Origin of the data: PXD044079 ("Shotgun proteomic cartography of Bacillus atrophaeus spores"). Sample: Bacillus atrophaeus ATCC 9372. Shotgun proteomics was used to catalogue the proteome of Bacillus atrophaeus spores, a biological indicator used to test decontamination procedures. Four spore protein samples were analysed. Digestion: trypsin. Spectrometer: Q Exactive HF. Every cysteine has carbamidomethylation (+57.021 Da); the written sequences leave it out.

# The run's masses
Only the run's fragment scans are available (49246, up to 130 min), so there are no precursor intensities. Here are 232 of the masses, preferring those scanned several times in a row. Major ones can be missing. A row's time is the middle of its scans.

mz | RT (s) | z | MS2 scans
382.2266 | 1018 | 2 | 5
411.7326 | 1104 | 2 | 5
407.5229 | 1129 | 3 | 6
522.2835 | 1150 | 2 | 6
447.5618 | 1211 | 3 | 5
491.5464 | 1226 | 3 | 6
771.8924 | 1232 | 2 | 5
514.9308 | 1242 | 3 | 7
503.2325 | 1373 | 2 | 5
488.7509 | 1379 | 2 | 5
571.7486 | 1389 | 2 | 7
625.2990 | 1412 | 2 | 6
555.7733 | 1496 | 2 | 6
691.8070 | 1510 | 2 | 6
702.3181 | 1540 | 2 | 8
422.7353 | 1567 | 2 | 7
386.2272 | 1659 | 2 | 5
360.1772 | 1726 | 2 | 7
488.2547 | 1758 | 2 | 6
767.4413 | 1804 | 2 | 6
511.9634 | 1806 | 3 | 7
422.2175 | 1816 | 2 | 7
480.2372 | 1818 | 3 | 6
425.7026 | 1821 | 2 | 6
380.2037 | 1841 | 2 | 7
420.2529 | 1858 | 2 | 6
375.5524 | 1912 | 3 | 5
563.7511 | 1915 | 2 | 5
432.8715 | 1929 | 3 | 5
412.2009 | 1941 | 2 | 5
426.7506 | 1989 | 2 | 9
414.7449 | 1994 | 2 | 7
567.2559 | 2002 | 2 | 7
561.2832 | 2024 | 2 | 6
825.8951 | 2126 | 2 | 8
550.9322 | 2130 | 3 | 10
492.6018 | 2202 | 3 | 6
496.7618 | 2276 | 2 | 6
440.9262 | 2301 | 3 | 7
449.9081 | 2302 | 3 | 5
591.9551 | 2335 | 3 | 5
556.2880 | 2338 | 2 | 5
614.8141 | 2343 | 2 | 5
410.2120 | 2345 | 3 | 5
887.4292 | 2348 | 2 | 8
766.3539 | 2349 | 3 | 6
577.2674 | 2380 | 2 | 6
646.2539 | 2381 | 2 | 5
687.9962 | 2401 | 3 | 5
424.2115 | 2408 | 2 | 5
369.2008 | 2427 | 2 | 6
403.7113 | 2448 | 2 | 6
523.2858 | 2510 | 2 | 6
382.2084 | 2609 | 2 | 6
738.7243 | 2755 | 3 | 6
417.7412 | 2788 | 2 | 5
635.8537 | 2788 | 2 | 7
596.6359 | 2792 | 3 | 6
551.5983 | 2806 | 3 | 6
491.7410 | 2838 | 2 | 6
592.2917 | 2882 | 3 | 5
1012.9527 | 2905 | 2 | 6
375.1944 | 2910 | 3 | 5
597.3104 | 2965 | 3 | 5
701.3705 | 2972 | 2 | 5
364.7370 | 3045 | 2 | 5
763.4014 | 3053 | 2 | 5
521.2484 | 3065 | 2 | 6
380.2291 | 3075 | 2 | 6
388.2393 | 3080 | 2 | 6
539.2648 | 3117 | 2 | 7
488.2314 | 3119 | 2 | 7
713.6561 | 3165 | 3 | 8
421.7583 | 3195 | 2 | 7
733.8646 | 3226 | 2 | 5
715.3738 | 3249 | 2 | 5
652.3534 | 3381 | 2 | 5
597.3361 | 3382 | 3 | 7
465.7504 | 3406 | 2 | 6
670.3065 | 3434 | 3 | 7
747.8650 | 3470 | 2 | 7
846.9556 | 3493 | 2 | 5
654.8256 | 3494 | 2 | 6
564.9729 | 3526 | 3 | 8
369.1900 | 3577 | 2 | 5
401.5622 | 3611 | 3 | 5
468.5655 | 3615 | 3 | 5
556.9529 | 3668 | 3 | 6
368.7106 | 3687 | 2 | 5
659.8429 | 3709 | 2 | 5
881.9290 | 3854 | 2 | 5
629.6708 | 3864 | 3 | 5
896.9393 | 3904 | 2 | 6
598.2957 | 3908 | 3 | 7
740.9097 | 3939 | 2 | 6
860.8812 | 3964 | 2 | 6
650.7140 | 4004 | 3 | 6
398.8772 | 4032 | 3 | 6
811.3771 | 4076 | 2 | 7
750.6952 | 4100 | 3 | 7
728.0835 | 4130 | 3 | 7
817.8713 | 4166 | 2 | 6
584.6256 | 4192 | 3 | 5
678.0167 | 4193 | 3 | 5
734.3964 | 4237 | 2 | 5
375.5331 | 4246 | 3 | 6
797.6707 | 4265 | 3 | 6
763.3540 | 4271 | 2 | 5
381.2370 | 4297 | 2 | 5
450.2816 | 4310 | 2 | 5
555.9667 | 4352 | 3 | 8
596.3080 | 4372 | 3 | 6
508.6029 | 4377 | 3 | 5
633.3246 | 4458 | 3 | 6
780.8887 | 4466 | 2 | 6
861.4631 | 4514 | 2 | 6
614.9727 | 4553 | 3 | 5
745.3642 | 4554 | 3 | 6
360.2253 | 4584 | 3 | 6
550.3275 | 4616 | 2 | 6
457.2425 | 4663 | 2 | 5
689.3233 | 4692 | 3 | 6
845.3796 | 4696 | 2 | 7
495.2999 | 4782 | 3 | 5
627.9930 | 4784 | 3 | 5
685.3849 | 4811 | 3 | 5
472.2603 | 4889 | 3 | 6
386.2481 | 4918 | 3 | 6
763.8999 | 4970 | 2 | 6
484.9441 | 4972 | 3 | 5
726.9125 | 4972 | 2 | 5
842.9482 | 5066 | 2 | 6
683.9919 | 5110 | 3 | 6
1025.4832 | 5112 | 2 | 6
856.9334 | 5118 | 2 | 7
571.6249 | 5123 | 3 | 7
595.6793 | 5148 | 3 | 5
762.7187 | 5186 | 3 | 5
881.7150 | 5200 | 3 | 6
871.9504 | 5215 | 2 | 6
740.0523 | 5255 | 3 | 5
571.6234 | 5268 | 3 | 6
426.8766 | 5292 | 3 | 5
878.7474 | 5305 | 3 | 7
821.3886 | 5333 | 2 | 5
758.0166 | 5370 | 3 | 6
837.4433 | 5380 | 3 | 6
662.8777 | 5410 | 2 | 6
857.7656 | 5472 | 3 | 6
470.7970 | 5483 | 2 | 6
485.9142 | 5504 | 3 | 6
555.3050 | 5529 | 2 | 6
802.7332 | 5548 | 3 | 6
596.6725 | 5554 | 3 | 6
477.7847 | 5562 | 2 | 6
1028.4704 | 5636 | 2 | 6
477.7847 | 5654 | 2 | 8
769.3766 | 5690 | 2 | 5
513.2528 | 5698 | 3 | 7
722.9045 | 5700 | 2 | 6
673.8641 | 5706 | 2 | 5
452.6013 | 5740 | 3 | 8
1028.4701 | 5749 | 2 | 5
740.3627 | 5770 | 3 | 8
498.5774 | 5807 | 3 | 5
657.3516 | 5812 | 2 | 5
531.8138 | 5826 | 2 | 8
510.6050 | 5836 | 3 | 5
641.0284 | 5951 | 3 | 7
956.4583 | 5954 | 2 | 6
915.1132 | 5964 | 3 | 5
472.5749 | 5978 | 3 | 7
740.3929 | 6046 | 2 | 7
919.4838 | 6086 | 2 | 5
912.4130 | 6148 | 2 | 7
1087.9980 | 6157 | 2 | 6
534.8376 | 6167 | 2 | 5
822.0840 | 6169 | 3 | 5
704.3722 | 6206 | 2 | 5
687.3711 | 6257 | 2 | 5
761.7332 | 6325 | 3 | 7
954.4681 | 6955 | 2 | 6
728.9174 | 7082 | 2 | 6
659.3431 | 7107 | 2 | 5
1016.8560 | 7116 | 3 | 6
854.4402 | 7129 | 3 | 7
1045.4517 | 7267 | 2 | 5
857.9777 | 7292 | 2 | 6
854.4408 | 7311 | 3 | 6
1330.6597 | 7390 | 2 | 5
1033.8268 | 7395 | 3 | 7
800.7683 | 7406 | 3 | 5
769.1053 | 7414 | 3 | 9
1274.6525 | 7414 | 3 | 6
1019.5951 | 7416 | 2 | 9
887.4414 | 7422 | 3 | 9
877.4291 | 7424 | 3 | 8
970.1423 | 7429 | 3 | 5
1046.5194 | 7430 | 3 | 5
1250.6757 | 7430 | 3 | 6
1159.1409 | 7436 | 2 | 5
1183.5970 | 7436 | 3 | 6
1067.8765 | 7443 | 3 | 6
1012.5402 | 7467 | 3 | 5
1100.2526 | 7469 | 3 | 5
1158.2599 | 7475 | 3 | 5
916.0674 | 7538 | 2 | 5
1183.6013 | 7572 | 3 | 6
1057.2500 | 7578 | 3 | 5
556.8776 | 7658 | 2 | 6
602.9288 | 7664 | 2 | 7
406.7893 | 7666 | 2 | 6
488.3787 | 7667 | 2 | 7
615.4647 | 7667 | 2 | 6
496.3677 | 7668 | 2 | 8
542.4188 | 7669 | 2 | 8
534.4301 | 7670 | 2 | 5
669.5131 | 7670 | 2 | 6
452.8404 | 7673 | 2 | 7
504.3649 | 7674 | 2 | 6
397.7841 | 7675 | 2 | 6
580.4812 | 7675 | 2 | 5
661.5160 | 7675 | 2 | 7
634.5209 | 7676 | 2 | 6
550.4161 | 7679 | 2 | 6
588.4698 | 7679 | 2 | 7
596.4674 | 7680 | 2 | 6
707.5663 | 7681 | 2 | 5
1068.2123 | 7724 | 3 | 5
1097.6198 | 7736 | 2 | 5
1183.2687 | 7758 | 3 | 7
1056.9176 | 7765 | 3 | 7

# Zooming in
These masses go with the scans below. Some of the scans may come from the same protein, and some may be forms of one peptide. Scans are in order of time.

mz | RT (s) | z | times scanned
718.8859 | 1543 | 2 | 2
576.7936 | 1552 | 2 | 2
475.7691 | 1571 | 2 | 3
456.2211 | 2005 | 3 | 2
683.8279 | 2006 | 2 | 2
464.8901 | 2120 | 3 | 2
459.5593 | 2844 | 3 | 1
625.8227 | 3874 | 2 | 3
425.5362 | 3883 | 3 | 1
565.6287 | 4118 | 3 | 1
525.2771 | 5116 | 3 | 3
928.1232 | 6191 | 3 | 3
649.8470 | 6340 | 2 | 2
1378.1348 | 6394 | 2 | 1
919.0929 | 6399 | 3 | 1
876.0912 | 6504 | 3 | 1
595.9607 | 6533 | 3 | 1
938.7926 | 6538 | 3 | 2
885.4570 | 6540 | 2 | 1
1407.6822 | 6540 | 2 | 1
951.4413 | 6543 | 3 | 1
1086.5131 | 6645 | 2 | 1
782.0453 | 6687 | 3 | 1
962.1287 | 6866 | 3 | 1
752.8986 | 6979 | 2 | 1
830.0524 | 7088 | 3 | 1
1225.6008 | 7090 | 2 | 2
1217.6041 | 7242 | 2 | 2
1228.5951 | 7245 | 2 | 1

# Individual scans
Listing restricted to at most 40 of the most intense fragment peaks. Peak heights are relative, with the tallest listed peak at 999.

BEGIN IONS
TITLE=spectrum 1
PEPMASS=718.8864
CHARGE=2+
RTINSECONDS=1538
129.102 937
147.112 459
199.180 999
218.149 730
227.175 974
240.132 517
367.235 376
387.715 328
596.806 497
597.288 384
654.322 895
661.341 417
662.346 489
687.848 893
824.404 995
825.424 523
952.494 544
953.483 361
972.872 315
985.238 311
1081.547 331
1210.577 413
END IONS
What it could be:
1) LLEEKYGKEEAK (0.99)
Fragment annotation: a2+ (199.180) | y7+ (824.404) | b2+ (227.175) | y1-H2O+ (129.102) | y2+ (218.149) | y8+ (952.494) | y10-H2O++ (596.806) | y11++ (662.346) | y1+ (147.112) | y6+ (661.341) | y10+ (1210.577) | y10-NH3++ (597.288) | y9+ (1081.547)

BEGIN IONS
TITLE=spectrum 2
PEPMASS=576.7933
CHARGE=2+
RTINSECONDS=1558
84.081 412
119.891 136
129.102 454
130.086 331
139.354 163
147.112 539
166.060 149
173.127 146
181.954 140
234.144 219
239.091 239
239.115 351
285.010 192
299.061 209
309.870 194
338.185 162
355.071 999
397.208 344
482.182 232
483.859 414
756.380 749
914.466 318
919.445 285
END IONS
What it could be:
1) THVRFDYSK (0.99)
Fragment annotation: b6+ (756.380) | y1+ (147.112) | y1-H2O+ (129.102) | immonium K-NH3 (84.081) | b2+ (239.115) | y3+ (397.208) | y1-NH3+ (130.086) | y7+ (914.466) | b7+ (919.445) | y2+ (234.144) | b3+ (338.185)

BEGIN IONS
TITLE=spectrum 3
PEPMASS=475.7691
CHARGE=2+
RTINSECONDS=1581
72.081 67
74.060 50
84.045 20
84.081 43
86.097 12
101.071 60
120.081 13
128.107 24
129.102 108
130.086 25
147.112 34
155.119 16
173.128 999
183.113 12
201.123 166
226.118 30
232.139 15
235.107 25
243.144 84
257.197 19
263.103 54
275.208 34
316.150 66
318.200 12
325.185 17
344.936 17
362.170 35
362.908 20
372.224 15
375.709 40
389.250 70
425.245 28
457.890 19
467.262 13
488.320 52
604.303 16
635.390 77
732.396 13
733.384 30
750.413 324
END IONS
What it could be:
1) TVDFVNKK (0.99)
Fragment annotation: a2+ (173.128) | y6+ (750.413) | b2+ (201.123) | y1-H2O+ (129.102) | int(NK) (243.144) | y5+ (635.390) | y3+ (389.250) | immonium V (72.081) | b3+ (316.150) | int(DF) (263.103) | y4+ (488.320) | a1+ (74.060) | immonium K-NH3 (84.081) | y6++ (375.709) | int(VDF) (362.170) | y1+ (147.112) | y2+ (275.208) | y6-NH3+ (733.384) | y7++ (425.245) | int(DF-CO) (235.107) | y1-NH3+ (130.086) | y2-H2O+ (257.197) | y3-NH3+ (372.224) | immonium F (120.081) | y6-H2O+ (732.396) | b2-H2O+ (183.113) | y5++ (318.200)

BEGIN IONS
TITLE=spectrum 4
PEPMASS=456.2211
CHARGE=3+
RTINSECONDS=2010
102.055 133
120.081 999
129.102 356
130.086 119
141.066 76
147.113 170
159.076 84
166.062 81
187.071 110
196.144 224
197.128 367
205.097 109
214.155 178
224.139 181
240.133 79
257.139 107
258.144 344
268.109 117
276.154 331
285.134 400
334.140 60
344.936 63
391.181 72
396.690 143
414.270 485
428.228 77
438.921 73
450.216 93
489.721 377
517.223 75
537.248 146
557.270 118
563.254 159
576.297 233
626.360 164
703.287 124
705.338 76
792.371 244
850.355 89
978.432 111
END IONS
What it could be:
1) QLFGESEGKDEK (0.99)
Fragment annotation: immonium F (120.081) | y9++ (489.721) | y1-H2O+ (129.102) | y2-H2O+ (258.144) | y2+ (276.154) | y7+ (792.371) | y5+ (576.297) | b2-H2O+ (224.139) | a2+ (214.155) | y1+ (147.113) | y10++ (563.254) | b10-H2O++ (537.248) | y7++ (396.690) | immonium E (102.055) | y1-NH3+ (130.086) | b5-H2O+ (557.270) | y9+ (978.432) | int(GE) (187.071) | int(FG) (205.097) | precursor-H2O+++ (450.216) | int(GE-CO) (159.076) | b4-H2O+ (428.228) | y6+ (705.338) | y3+ (391.181) | int(FGE) (334.140)

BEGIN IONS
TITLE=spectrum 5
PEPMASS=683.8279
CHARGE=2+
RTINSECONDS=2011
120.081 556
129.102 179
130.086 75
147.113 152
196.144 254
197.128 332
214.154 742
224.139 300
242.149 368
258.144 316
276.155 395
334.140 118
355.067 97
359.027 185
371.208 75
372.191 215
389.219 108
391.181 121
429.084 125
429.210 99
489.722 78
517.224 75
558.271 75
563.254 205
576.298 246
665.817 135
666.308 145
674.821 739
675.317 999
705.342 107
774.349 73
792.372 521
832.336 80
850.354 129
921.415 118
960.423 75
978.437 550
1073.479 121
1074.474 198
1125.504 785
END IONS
The same neutral mass as scan 4, at another charge and at about the same time. Recurring here: scan 4's y2+, y3+, y5+, y6+, y7+, y9+, y9++ and y10++.
What it could be:
1) QLFGESEGKDEK (0.99)
Fragment annotation: precursor-NH3++ (675.317) | y10+ (1125.504) | a2+ (214.154) | precursor-H2O++ (674.821) | immonium F (120.081) | y9+ (978.437) | y7+ (792.372) | y2+ (276.155) | b2+ (242.149) | y2-H2O+ (258.144) | b2-H2O+ (224.139) | y5+ (576.298) | b3-NH3+ (372.191) | y10++ (563.254) | b10-NH3+ (1074.474) | y1-H2O+ (129.102) | y1+ (147.113) | y3+ (391.181) | b10-H2O+ (1073.479) | int(FGE) (334.140) | y8+ (921.415) | b3+ (389.219) | y6+ (705.342) | b4-NH3+ (429.210) | y9++ (489.722) | y1-NH3+ (130.086) | y9-H2O+ (960.423) | b3-H2O+ (371.208)

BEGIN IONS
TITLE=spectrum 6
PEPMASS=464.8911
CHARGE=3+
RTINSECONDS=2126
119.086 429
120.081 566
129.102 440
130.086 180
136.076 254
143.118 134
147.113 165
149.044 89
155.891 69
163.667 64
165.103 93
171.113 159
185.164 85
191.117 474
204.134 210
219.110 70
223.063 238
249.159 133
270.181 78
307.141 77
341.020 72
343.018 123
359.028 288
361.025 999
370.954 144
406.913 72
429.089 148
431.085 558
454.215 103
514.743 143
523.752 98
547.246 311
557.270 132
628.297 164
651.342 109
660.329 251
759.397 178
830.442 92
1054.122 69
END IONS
What it could be:
1) AFQGTM(+15.99)LAHTDGK (0.99)
Fragment annotation: immonium F (120.081) | a2+ (191.117) | y1-H2O+ (129.102) | y2+ (204.134) | y1-NH3+ (130.086) | y1+ (147.113) | y6+ (628.297) | y10-H2O++ (514.743) | y5+ (557.270) | y10++ (523.752) | b2+ (219.110)

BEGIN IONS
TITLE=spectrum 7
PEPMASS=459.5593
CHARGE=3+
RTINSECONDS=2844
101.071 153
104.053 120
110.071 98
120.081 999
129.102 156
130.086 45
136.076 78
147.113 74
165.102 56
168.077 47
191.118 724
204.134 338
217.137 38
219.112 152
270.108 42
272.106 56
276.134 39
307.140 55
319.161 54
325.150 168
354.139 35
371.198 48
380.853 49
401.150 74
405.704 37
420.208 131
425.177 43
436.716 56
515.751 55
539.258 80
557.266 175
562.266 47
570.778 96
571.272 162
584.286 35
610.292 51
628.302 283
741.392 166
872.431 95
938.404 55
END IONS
Compared with scan 6, this peptide measures about 16.00 Da lighter. Shared peaks include scan 6's b2+, y1+, y2+, y5+ and y6+. Shifted by that mass, divided by the ion's charge: that scan's y10++ to 515.751.
What it could be:
1) AFQGTMLAHTDGK (0.99)
Fragment annotation: immonium F (120.081) | a2+ (191.118) | y2+ (204.134) | y6+ (628.302) | y5+ (557.266) | y7+ (741.392) | y11-NH3++ (571.272) | y1-H2O+ (129.102) | immonium Q (101.071) | b2+ (219.112) | y4+ (420.208) | immonium M (104.053) | immonium H (110.071) | y11-H2O++ (570.778) | y8+ (872.431) | y5-H2O+ (539.258) | y1+ (147.113) | y8++ (436.716) | y10++ (515.751) | y3+ (319.161) | y6-H2O+ (610.292) | y7++ (371.198) | y1-NH3+ (130.086) | int(AHTD) (425.177) | int(FQ) (276.134) | int(HTD) (354.139)

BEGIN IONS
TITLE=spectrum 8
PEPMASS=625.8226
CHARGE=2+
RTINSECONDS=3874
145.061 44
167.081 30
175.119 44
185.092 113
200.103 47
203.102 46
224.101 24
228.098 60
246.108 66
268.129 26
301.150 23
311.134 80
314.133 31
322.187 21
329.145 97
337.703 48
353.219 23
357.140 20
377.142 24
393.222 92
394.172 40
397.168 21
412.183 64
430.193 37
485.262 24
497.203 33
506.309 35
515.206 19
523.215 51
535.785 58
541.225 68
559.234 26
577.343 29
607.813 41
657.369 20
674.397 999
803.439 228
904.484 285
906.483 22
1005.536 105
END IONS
What it could be:
1) SGTTTEPAIAFR (0.99)
Fragment annotation: y6+ (674.397) | y8+ (904.484) | y7+ (803.439) | int(TT-H2O) (185.092) | y9+ (1005.536) | b4-H2O+ (329.145) | y3+ (393.222) | b3+ (246.108) | b3-H2O+ (228.098) | y6++ (337.703) | int(TT) (203.102) | b2+ (145.061) | y1+ (175.119) | b5-H2O+ (430.193) | y4+ (506.309) | y5+ (577.343) | b6-H2O+ (559.234) | int(PAIA) (353.219) | y2+ (322.187) | y6-NH3+ (657.369)

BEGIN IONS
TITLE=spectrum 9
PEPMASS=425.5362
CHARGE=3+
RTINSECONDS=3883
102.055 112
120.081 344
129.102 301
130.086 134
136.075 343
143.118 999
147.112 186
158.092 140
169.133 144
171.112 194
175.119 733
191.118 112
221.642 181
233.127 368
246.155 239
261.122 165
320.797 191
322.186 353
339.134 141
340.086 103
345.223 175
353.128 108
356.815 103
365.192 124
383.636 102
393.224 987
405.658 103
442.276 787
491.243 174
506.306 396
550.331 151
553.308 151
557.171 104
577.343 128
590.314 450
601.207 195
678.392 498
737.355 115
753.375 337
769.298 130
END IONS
Relative to scan 8, the neutral mass is about 23.96 Da heavier. Shared peaks include scan 8's y1+, y2+, y3+, y4+ and y5+.
What it could be:
1) SGTTTEPAIAFR plus an aluminium ion in place of three protons (+23.958 Da), site not determined (0.90)
Fragment annotation: y3+ (393.224) | y1+ (175.119) | y4+ (506.306) | y2+ (322.186) | immonium F (120.081) | b6+ (601.207) | y1-NH3+ (158.092) | b8+ (769.298) | y5+ (577.343)

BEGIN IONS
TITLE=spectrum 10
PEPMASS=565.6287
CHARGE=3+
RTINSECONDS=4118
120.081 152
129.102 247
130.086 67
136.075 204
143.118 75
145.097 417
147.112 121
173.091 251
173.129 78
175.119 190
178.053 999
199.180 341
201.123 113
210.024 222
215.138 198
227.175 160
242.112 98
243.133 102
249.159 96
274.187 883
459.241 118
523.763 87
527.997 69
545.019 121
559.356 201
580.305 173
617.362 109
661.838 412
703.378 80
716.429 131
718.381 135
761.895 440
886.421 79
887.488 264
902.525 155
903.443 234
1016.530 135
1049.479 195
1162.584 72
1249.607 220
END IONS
What it could be:
1) TASLYIEGVSERDVR (0.99)
Fragment annotation: y2+ (274.187) | y13++ (761.895) | a2+ (145.097) | y11++ (661.838) | b2+ (173.091) | immonium Y (136.075) | int(IE-CO) (215.138) | y1+ (175.119) | y10++ (580.305) | y12++ (718.381) | y8++ (459.241) | int(SL) (201.123) | int(IE) (243.133) | b3-H2O+ (242.112) | y9++ (523.763) | int(SL-CO) (173.129)

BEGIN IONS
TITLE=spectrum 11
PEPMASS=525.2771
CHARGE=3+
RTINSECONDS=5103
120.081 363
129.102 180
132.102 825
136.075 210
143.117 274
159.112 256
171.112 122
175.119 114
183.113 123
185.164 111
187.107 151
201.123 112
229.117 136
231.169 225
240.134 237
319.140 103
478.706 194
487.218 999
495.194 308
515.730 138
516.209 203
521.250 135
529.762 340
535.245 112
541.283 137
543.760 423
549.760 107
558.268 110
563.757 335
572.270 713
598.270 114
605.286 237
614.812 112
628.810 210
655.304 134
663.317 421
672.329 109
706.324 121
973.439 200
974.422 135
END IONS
What it could be:
1) M(+15.99)KHGGQFGNIGLSVI (0.99)
Fragment annotation: b9++ (487.218) | y1+ (132.102) | b11++ (572.270) | b10++ (543.760) | b13-H2O++ (663.317) | immonium F (120.081) | b11-NH3++ (563.757) | int(IG-CO) (143.117) | int(SV-CO) (159.112) | y2+ (231.169) | b12++ (628.810) | b9+ (973.439) | b9-NH3++ (478.706) | int(SV) (187.107) | b6+ (655.304) | int(LS-H2O) (183.113) | int(IG) (171.112) | int(LS) (201.123) | b10-NH3++ (535.245) | b13++ (672.329) | int(FGN) (319.140)

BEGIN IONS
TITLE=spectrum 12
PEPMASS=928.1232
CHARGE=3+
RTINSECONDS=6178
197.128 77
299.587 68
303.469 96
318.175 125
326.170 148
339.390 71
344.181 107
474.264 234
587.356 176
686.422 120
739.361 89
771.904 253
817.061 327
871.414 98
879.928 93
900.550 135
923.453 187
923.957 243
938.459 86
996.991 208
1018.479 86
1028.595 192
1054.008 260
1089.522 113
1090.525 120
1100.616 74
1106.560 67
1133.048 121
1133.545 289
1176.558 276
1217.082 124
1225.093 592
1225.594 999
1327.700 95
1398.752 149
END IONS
What it could be:
1) GIYPSSANFSTDLHSLGQYVQEGRR (0.90)
Fragment annotation: y22++ 13C (1225.594) | y22++ (1225.093) | y22+++ (817.061) | b21++ (1133.545) | y21++ (1176.558) | y18++ (1054.008) | y13++ (771.904) | y16++ 13C (923.957) | y17++ (996.991) | y16++ (923.453) | y20++ (1133.048) | y19++ (1089.522) | y15-NH3++ (871.414) | y15++ (879.928) | y8-NH3+ (1018.479) | b18++ (938.459)
Likely also present: ITEIANNAGATIVIGVGGGK (2+, m/z 928.02): y4+ (318.175) | b3+ (344.181) | y6+ (474.264) | y10+ (900.550) | y16+ (1398.752)

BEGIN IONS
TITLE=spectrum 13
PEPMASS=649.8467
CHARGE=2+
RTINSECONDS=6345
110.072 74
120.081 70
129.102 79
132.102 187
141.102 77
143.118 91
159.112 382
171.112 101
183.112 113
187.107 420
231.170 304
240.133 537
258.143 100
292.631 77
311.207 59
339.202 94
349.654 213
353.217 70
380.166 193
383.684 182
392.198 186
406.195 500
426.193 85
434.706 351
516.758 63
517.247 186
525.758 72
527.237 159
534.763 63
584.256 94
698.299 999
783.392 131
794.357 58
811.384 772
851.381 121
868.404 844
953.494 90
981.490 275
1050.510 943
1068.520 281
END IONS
Against scan 11, this peptide measures about 275.13 Da lighter. Shared peaks include that scan's y1+ and y2+. Shifted by that mass, divided by the ion's charge: that scan's b6+ to 380.166 (b4+ here), b9+ to 698.299 (b7+ here), b9++ to 349.654 (b7++ here), b10++ to 406.195 (b8++ here), b11++ to 434.706 (b9++ here).
What it could be:
1) HGGQFGNIGLSVI (0.99)
Fragment annotation: b7+ (698.299) | b11-H2O+ (1050.510) | b9+ (868.404) | b8+ (811.384) | int(GLS-H2O) (240.133) | b8++ (406.195) | int(SV) (187.107) | int(SV-CO) (159.112) | b9++ (434.706) | y2+ (231.170) | b11+ (1068.520) | b10+ (981.490) | b7++ (349.654) | b4+ (380.166) | y1+ (132.102) | b5+ (527.237) | a8+ (783.392) | b9-NH3+ (851.381) | int(IG) (171.112) | int(GLS) (258.143) | b6+ (584.256) | int(IG-CO) (143.118) | a10+ (953.494) | b9-NH3++ (426.193) | b6++ (292.631) | immonium H (110.072) | b11-H2O++ (525.758) | immonium F (120.081) | b11++ (534.763) | b8-NH3+ (794.357)

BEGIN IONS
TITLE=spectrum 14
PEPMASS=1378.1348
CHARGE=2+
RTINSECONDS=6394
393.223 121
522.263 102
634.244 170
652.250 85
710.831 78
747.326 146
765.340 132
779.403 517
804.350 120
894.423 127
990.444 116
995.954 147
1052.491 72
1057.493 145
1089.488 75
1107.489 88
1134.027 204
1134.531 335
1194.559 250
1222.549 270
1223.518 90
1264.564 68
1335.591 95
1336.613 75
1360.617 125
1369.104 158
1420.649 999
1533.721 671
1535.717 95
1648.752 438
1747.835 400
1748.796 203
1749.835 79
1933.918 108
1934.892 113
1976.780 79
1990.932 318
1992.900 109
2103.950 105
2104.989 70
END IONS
What it could be:
1) TGAGSDYLGWVDLPEHYDKEEFAR (0.99)
Fragment annotation: y11+ (1420.649) | y12+ (1533.721) | y6+ (779.403) | y13+ (1648.752) | y14+ (1747.835) | y18++ 13C (1134.531) | y16+ (1990.932) | b12+ (1222.549) | y9+ (1194.559) | y18++ (1134.027) | b7-H2O+ (634.244) | precursor-H2O++ (1369.104) | y16++ (995.954) | b8-H2O+ (747.326) | y8+ (1057.493) | b8+ (765.340) | y7+ (894.423) | y3+ (393.223) | b9-H2O+ (804.350) | b10-H2O+ (990.444) | y15+ (1933.918) | y4+ (522.263) | b11+ (1107.489) | b7+ (652.250) | b11-H2O+ (1089.488) | y17++ (1052.491) | b19+ (2104.989)

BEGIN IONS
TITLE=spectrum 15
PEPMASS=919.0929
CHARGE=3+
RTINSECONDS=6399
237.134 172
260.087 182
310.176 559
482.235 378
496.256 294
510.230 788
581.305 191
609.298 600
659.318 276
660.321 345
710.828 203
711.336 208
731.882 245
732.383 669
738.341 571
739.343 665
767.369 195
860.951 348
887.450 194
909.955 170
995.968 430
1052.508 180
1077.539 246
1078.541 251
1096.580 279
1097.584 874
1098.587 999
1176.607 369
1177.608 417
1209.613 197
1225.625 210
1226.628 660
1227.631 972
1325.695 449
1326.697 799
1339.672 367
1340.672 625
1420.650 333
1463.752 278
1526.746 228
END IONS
Same neutral mass as scan 14, in a different charge state and at about the same time. Shared peaks include that scan's y11+, y16++ and y17++.
What it could be:
1) TGAGSDYLGWVDLPEHYDKEEFAR (0.60)
Fragment annotation: y16++ (995.968) | y11+ (1420.650) | y11++ 13C (711.336) | y11++ (710.828) | y12++ (767.369) | y17++ (1052.508)

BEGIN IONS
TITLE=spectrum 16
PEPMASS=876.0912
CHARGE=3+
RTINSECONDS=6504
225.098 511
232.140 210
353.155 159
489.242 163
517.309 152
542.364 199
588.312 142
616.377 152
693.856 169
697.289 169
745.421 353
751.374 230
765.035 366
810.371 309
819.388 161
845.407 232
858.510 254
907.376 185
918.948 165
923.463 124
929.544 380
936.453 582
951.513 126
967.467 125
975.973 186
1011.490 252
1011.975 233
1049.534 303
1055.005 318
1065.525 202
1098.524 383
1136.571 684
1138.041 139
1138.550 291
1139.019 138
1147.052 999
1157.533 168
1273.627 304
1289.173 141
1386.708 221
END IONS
Compared with scan 12, the neutral mass is about 156.10 Da lighter. Moved by the same mass, divided by the ion's charge: that scan's y13++ to 693.856 (y12++ here), y16++ to 845.407 (y15++ here), y17++ to 918.948 (y16++ here), y18++ to 975.973 (y17++ here), y19++ to 1011.490 (y18++ here).
What it could be:
1) GIYPSSANFSTDLHSLGQYVQEGR (0.99)
Fragment annotation: y21++ (1147.052) | y10+ (1136.571) | y8+ (936.453) | int(HS) (225.098) | y20++ (1098.524) | y21+++ (765.035) | y19++ (1055.005) | y11+ (1273.627) | y9+ (1049.534) | y21-NH3++ (1138.550) | y18++ (1011.490) | y15++ (845.407) | y6+ (751.374) | y12+ (1386.708) | y2+ (232.140) | y17++ (975.973) | y12++ (693.856) | y16++ (918.948) | y4+ (489.242) | y22+++ (819.388) | y5+ (588.312) | y21-H2O++ (1138.041) | y17-NH3++ (967.467)

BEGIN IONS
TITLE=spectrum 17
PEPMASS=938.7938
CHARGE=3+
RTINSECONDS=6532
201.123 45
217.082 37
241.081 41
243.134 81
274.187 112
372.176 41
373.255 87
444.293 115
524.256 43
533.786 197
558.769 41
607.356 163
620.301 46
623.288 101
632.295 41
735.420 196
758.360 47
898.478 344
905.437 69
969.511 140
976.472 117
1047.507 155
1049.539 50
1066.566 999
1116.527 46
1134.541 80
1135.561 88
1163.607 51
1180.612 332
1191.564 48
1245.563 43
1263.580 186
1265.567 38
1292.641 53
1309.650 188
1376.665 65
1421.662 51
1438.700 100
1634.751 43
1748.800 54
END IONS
What it could be:
1) GALDASKDFAASELEENPAYQYAVVR (0.99)
Fragment annotation: y9+ (1066.566) | y7+ (898.478) | y10+ (1180.612) | y9++ (533.786) | y6+ (735.420) | y11+ (1309.650) | b13+ (1263.580) | y5+ (607.356) | b11+ (1047.507) | y8+ (969.511) | b10+ (976.472) | y4+ (444.293) | y2+ (274.187) | b13-H2O++ (623.288) | y12+ (1438.700) | y3+ (373.255) | int(EL) (243.134) | b12+ (1134.541) | b9+ (905.437) | b14+ (1376.665) | b17+ (1748.800) | y12-NH3+ (1421.662) | y9-NH3+ (1049.539) | b8+ (758.360) | b12-H2O+ (1116.527) | b13-H2O+ (1245.563) | b16+ (1634.751) | b11++ (524.256) | int(ELE) (372.176) | b13++ (632.295) | b12-H2O++ (558.769) | int(SE) (217.082)

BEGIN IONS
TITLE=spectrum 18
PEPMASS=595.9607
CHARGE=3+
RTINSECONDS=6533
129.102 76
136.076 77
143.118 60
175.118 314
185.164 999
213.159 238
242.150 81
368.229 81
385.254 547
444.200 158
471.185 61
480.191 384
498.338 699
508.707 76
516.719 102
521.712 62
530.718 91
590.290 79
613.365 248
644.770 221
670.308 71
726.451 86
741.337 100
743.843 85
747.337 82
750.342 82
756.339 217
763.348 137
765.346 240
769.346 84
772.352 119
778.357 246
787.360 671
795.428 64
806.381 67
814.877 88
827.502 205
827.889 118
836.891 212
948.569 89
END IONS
What it could be:
1) IVSFGASSGDTIDIPLR and a calcium ion in place of two protons (+37.947 Da), position not fixed by the fragments (0.90)
Fragment annotation: a2+ (185.164) | y4+ (498.338) | y15++ (787.360) | y3+ (385.254) | y1+ (175.118) | y5+ (613.365) | y15-H2O++ (778.357) | b2+ (213.159) | y16++ (836.891) | y7+ (827.502) | y16-H2O++ (827.889) | y6+ (726.451) | y14++ (743.843) | y3-NH3+ (368.229) | precursor-NH3+++ (590.290) | y13++ (670.308)

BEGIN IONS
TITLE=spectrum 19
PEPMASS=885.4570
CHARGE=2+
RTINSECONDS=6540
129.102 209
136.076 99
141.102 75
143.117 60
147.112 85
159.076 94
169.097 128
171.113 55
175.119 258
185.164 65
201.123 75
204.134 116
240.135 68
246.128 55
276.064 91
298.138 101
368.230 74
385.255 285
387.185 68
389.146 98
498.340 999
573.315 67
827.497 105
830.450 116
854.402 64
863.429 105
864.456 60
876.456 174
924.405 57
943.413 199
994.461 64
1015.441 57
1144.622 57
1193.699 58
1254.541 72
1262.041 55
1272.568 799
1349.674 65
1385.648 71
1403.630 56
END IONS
What it could be:
1) IVSFGASSGDTIDIPLR with a sodium ion in place of a proton (+21.982 Da); the site is not settled (0.35)
Fragment annotation: y4+ (498.340) | b13+ (1272.568) | y3+ (385.255) | y1+ (175.119) | b10+ (943.413) | precursor-H2O++ (876.456) | y7+ (827.497) | int(AS) (159.076) | y3-NH3+ (368.230) | b14+ (1385.648) | a2+ (185.164)

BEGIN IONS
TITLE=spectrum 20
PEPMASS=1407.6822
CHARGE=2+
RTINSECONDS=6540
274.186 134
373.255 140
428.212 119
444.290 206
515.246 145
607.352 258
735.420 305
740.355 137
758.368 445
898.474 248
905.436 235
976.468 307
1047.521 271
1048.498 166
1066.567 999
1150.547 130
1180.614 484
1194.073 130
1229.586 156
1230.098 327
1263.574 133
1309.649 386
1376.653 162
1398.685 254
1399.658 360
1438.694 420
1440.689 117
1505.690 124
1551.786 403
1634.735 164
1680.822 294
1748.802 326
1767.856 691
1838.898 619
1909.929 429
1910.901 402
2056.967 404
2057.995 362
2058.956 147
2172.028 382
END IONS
Same neutral mass as scan 17, in a different charge state and at about the same time. Recurring here: scan 17's y4+, y5+, y6+, y7+, y9+, y10+, y11+ and y12+.
What it could be:
1) GALDASKDFAASELEENPAYQYAVVR (0.99)
Fragment annotation: y9+ (1066.567) | y15+ (1767.856) | y16+ (1838.898) | y10+ (1180.614) | b8+ (758.368) | y17+ (1909.929) | y12+ (1438.694) | y18+ (2056.967) | y13+ (1551.786) | y11+ (1309.649) | y19+ (2172.028) | y22++ 13C (1230.098) | b17+ (1748.802) | b10+ (976.468) | y6+ (735.420) | y14+ (1680.822) | b11+ (1047.521) | y5+ (607.352) | precursor-H2O++ (1398.685) | y7+ (898.474) | b9+ (905.436) | y4+ (444.290) | b16+ (1634.735) | b14+ (1376.653) | y22++ (1229.586) | b6+ (515.246) | y3+ (373.255) | b8-H2O+ (740.355) | y2+ (274.186) | b13+ (1263.574) | y21++ (1194.073) | y20++ (1150.547) | b15+ (1505.690) | b5+ (428.212)

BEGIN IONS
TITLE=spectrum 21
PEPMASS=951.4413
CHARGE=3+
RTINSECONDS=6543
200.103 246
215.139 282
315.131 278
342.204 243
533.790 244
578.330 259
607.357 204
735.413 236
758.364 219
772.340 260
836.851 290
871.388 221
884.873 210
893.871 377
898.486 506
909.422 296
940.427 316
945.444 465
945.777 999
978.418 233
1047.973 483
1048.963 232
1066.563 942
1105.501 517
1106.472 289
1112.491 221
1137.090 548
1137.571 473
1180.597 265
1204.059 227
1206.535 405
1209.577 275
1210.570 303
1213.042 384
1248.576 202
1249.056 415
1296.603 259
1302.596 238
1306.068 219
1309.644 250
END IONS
What it could be:
1) GALDASKDFAASELEENPAYQYAVVR and a calcium ion in place of two protons (+37.947 Da), position not fixed by the fragments (0.40)
Fragment annotation: precursor-NH3+++ (945.777) | y9+ (1066.563) | y19++ (1105.501) | y7+ (898.486) | y18++ (1047.973) | precursor-H2O+++ (945.444) | y21++ (1213.042) | b17++ (893.871) | b16++ (836.851) | y10+ (1180.597) | b15++ (772.340) | y11+ (1309.644) | y9++ (533.790) | y6+ (735.413) | y21-H2O++ (1204.059) | b8+ (758.364) | y23++ (1306.068) | b17-H2O++ (884.873) | y5+ (607.357) | y22++ (1248.576)

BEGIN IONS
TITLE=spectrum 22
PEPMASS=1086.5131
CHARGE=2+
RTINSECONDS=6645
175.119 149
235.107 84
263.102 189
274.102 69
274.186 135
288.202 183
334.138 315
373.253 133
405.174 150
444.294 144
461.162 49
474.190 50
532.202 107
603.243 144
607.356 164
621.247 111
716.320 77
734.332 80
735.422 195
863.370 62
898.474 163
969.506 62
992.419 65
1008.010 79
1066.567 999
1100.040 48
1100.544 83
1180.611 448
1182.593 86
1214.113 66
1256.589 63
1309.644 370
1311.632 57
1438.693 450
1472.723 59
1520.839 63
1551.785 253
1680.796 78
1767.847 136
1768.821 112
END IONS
Against scan 20, the neutral mass is about 642.34 Da lighter. Shared peaks include that scan's y7+, y9+, y10+, y11+, y12+, y13+, y14+ and y15+. Moved by the same mass: scan 20's b9+ to 263.102 (b2+ here), b10+ to 334.138 (b3+ here), b11+ to 405.174 (b4+ here), b13+ to 621.247 (b6+ here), b14+ to 734.332 (b7+ here).
What it could be:
1) DFAASELEENPAYQYAVVR (0.99)
Fragment annotation: y9+ (1066.567) | y12+ (1438.693) | y10+ (1180.611) | y11+ (1309.644) | b3+ (334.138) | y13+ (1551.785) | y6+ (735.422) | b2+ (263.102) | y5+ (607.356) | y7+ (898.474) | b4+ (405.174) | y1+ (175.119) | b6-H2O+ (603.243) | y4+ (444.294) | y15+ (1767.847) | y2+ (274.186) | y3+ (373.253) | b6+ (621.247) | a2+ (235.107) | b7+ (734.332) | y14+ (1680.796) | b7-H2O+ (716.320) | b9+ (992.419) | y8+ (969.506) | b8+ (863.370) | b5-H2O+ (474.190)

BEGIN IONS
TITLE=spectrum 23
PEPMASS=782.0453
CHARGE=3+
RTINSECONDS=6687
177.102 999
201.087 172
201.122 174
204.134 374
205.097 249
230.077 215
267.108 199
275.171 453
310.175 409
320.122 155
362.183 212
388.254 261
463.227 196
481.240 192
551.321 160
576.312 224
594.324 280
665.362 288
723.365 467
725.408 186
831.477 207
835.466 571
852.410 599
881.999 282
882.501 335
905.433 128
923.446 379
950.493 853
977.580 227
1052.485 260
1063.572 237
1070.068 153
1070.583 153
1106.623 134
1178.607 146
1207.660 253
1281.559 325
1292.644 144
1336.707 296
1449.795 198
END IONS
What it could be:
1) HELTIEEAENDLDGLNYLAGK (0.99)
Fragment annotation: y9+ (950.493) | b7+ (852.410) | y8+ (835.466) | b6+ (723.365) | y3+ (275.171) | b8+ (923.446) | y2+ (204.134) | b11+ (1281.559) | y6+ (665.362) | b5+ (594.324) | y4+ (388.254) | b9+ (1052.485) | y10+ (1063.572) | b5-H2O+ (576.312) | int(ND) (230.077) | b6++ (362.183) | b2+ (267.108) | b4-H2O+ (463.227) | b4+ (481.240) | int(EA) (201.087) | y5+ (551.321) | y11+ (1178.607) | y12+ (1292.644) | b8-H2O+ (905.433)

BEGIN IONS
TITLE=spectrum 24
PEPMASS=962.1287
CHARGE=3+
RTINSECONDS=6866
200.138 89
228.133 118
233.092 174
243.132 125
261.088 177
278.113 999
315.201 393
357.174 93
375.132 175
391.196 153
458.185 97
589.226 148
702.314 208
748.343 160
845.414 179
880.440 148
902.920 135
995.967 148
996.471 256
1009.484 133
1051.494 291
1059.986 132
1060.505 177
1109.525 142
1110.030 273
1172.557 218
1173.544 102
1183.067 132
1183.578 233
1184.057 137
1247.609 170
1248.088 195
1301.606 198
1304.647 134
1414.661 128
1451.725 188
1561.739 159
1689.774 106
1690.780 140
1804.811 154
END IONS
What it could be:
1) YNIEFVQSVDGAFLEYEKQSENFK (0.99)
Fragment annotation: b2+ (278.113) | y18-NH3++ (1051.494) | y19++ 13C (1110.030) | y17++ 13C (996.471) | y20++ 13C (1183.578) | y9+ (1172.557) | y10+ (1301.606) | y14++ (845.414) | b2-NH3+ (261.088) | y21++ (1247.609) | y12+ (1561.739) | y15+ (1804.811) | b3+ (391.196) | y7+ (880.440) | y17++ (995.967) | y19++ (1109.525) | y15++ (902.920) | y8+ (1009.484) | y18++ (1059.986) | y20++ (1183.067) | y11+ (1414.661) | int(IE) (243.132) | int(NI) (228.133) | int(NIE) (357.174) | int(NI-CO) (200.138)

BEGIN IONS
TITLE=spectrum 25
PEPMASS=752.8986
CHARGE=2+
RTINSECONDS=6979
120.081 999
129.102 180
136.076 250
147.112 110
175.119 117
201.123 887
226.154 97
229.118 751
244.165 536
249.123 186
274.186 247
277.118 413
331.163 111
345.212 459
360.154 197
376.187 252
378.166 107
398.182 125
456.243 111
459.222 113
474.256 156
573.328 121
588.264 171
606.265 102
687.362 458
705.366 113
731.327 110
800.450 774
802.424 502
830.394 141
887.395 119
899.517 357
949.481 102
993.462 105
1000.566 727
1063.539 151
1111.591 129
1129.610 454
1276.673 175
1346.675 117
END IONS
What it could be:
1) DLFETVLNVETPK (0.99)
Fragment annotation: immonium F (120.081) | a2+ (201.123) | y7+ (800.450) | b2+ (229.118) | y9+ (1000.566) | y2+ (244.165) | y3+ (345.212) | y6+ (687.362) | y10+ (1129.610) | int(FE) (277.118) | y8+ (899.517) | b3+ (376.187) | int(FET-H2O) (360.154) | int(FE-CO) (249.123) | y1-H2O+ (129.102) | y11+ (1276.673) | b5-H2O+ (588.264) | y4+ (474.256) | y10-H2O+ (1111.591) | y5+ (573.328) | y4-H2O+ (456.243) | y1+ (147.112) | int(FET) (378.166) | y2-H2O+ (226.154)

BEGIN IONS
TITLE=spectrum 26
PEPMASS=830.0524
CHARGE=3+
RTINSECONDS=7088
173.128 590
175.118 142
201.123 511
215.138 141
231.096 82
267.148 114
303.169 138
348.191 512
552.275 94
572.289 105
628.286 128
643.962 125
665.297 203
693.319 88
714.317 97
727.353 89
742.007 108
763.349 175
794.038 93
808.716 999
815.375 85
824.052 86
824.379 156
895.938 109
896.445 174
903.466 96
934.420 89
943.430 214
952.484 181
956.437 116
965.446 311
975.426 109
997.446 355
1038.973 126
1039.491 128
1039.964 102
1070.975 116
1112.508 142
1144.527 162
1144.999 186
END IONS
What it could be:
1) SLFFPQISILGTSM(+15.99)GSSEEFTR and a calcium ion in place of two protons (+37.947 Da), position not fixed by the fragments (0.40)
Fragment annotation: precursor-CH4SO+++ (808.716) | a2+ (173.128) | b3+ (348.191) | b2+ (201.123) | y18++ (997.446) | y18-CH4SO++ (965.446) | precursor-NH3+++ (824.379) | y1+ (175.118) | y19-CH4SO++ (1038.973) | y19++ (1070.975) | y19+++ (714.317) | b8-NH3+ (903.466) | y4+ (552.275) | precursor-H2O+++ (824.052)

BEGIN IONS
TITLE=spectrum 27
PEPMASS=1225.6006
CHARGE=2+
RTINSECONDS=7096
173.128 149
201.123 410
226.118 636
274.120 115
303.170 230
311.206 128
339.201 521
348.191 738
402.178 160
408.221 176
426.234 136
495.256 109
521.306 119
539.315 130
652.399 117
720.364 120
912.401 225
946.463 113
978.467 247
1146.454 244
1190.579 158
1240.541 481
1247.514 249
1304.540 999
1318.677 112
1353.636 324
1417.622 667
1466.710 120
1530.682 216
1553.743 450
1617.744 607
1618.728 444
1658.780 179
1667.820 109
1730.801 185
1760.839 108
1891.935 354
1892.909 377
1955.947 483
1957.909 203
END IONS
What it could be:
1) SLFFPQISILGTSM(+15.99)GSSEEFTR (0.99)
Fragment annotation: y12+ (1304.540) | b3+ (348.191) | y13+ (1417.622) | int(PQ) (226.118) | y15+ (1617.744) | int(PQI) (339.201) | y18+ (1955.947) | y12-CH4SO+ (1240.541) | y15-CH4SO+ (1553.743) | b2+ (201.123) | y18-CH4SO+ (1891.935) | y11+ (1247.514) | y18++ (978.467) | y10+ (1146.454) | y8+ (912.401) | y14+ (1530.682) | y16+ (1730.801) | a2+ (173.128) | int(PQIS) (426.234) | int(PQISI) (539.315) | y14-CH4SO+ (1466.710) | b6+ (720.364) | int(PQISIL) (652.399) | y18-CH4SO++ (946.463) | b4+ (495.256)

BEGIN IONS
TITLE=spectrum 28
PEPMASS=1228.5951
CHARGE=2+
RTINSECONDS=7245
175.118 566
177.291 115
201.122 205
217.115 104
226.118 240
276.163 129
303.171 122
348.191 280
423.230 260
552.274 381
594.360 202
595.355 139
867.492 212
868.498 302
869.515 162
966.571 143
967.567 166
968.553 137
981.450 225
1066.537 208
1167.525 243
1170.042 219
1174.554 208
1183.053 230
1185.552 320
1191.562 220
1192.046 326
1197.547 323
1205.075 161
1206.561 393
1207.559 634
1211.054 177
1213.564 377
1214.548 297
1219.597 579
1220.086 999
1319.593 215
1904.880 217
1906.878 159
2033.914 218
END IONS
What it could be:
1) SLFFPQISILGTSMGSSEEFTR with a sodium ion in place of a proton (+21.982 Da) (unlocalised) (0.40)
Fragment annotation: precursor-NH3++ (1220.086) | precursor-H2O++ (1219.597) | y1+ (175.118) | y4+ (552.274) | b3+ (348.191) | y3+ (423.230) | y18++ (981.450) | b19+ (2033.914) | b18+ (1904.880) | b2+ (201.122) | y2+ (276.163)

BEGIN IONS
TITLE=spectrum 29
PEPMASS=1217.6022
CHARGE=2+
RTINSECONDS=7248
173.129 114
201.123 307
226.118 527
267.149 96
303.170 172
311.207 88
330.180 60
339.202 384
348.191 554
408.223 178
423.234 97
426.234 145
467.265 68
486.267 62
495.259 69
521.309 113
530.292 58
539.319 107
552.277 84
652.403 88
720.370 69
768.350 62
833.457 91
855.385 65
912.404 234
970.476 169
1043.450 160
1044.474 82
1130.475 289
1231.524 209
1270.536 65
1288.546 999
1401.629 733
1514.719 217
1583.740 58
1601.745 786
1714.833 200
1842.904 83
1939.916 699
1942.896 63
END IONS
Compared with scan 27, the neutral mass is about 16.00 Da lighter. Shared peaks include that scan's b2+, b3+, b4+, b6+ and y8+. Shifted by that mass: scan 27's y10+ to 1130.475, y11+ to 1231.524, y12+ to 1288.546, y13+ to 1401.629, y15+ to 1601.745.
What it could be:
1) SLFFPQISILGTSMGSSEEFTR (0.99)
Fragment annotation: y12+ (1288.546) | y15+ (1601.745) | y13+ (1401.629) | b3+ (348.191) | int(PQ) (226.118) | int(PQI) (339.202) | b2+ (201.123) | y10+ (1130.475) | y8+ (912.404) | y14+ (1514.719) | y11+ (1231.524) | y16+ (1714.833) | y18++ (970.476) | y9+ (1043.450) | int(PQIS) (426.234) | a2+ (173.129) | int(PQISI) (539.319) | y3+ (423.234) | b7+ (833.457) | int(PQISIL) (652.403) | y4+ (552.277) | b6+ (720.370) | b4+ (495.259) | a4+ (467.265) | y7+ (855.385) | y12-H2O+ (1270.536) | int(FPQI) (486.267) | y6+ (768.350) | b3-H2O+ (330.180) | y15-H2O+ (1583.740)

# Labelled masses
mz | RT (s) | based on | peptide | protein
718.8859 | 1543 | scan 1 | LLEEKYGKEEAK | pgi
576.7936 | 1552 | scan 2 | THVRFDYSK | pgi
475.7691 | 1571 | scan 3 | TVDFVNKK | pgi
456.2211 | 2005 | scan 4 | QLFGESEGKDEK | pgi
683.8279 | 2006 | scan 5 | QLFGESEGKDEK | pgi
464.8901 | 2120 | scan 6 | AFQGTM(+15.99)LAHTDGK | pgi
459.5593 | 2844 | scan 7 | AFQGTMLAHTDGK | pgi
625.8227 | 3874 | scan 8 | SGTTTEPAIAFR | pgi
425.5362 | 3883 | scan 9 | SGTTTEPAIAFR with an aluminium ion in place of three protons (+23.958 Da) (unlocalised) | pgi
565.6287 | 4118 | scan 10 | TASLYIEGVSERDVR | rpoY
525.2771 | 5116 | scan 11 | M(+15.99)KHGGQFGNIGLSVI | Oxidoreductase (A0ABN3Z8R7)
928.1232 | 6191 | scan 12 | GIYPSSANFSTDLHSLGQYVQEGRR | pgi
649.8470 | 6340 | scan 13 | HGGQFGNIGLSVI | Oxidoreductase (A0ABN3Z8R7)
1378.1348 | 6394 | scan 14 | TGAGSDYLGWVDLPEHYDKEEFAR | pgi
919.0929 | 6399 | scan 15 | TGAGSDYLGWVDLPEHYDKEEFAR (uncertain) | pgi, if the peptide is right
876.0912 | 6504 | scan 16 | GIYPSSANFSTDLHSLGQYVQEGR | pgi
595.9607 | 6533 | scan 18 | IVSFGASSGDTIDIPLR + a calcium ion in place of two protons (+37.947 Da) (site open) | Oxidoreductase (A0ABN3Z8R7)
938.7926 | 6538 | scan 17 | GALDASKDFAASELEENPAYQYAVVR | pgi
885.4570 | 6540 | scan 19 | IVSFGASSGDTIDIPLR with a sodium ion in place of a proton (+21.982 Da); the site is not settled (only a guess) | Oxidoreductase (A0ABN3Z8R7), if the peptide is right
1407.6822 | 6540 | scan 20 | GALDASKDFAASELEENPAYQYAVVR | pgi
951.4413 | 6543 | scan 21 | GALDASKDFAASELEENPAYQYAVVR plus a calcium ion in place of two protons (+37.947 Da), site not determined (only a guess) | pgi, if the peptide is right
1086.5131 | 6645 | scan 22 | DFAASELEENPAYQYAVVR | pgi
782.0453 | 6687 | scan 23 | HELTIEEAENDLDGLNYLAGK | pgi
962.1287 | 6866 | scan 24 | YNIEFVQSVDGAFLEYEKQSENFK | rpoY
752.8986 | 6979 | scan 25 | DLFETVLNVETPK | pgi
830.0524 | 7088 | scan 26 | SLFFPQISILGTSM(+15.99)GSSEEFTR and a calcium ion in place of two protons (+37.947 Da), position not fixed by the fragments (only a guess) | Oxidoreductase (A0ABN3Z8R7), if the peptide is right
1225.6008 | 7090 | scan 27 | SLFFPQISILGTSM(+15.99)GSSEEFTR | Oxidoreductase (A0ABN3Z8R7)
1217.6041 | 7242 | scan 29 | SLFFPQISILGTSMGSSEEFTR | Oxidoreductase (A0ABN3Z8R7)
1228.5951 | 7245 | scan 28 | SLFFPQISILGTSMGSSEEFTR with a sodium ion in place of a proton (+21.982 Da) (unlocalised) (only a guess) | Oxidoreductase (A0ABN3Z8R7), if the peptide is right

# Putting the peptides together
- Scans 1, 2, 3, 4, 5, 6, 7, 8, 9, 12, 14, 16, 17, 20, 22, 23 and 25: 13 peptides of Glucose-6-phosphate isomerase (pgi, A0ABM5M0D8). These scans cover residues 2-10, 38-61, 145-156, 161-172, 232-257 and 286-377 of its 450 residues. Scans 15 and 21 may belong here too.
- Scans 10 and 24: 2 peptides of DNA-directed RNA polymerase subunit epsilon (rpoY, A0ABN3Z7T3). These scans cover residues 20-34 and 42-65 of its 69 residues.
- Scans 11, 13, 18, 27 and 29: 4 peptides of Oxidoreductase (BATR1942_07305, A0ABN3Z8R7). These scans cover residues 247-285 and 315-329 of its 329 residues. Scans 19, 26 and 28 may belong here too.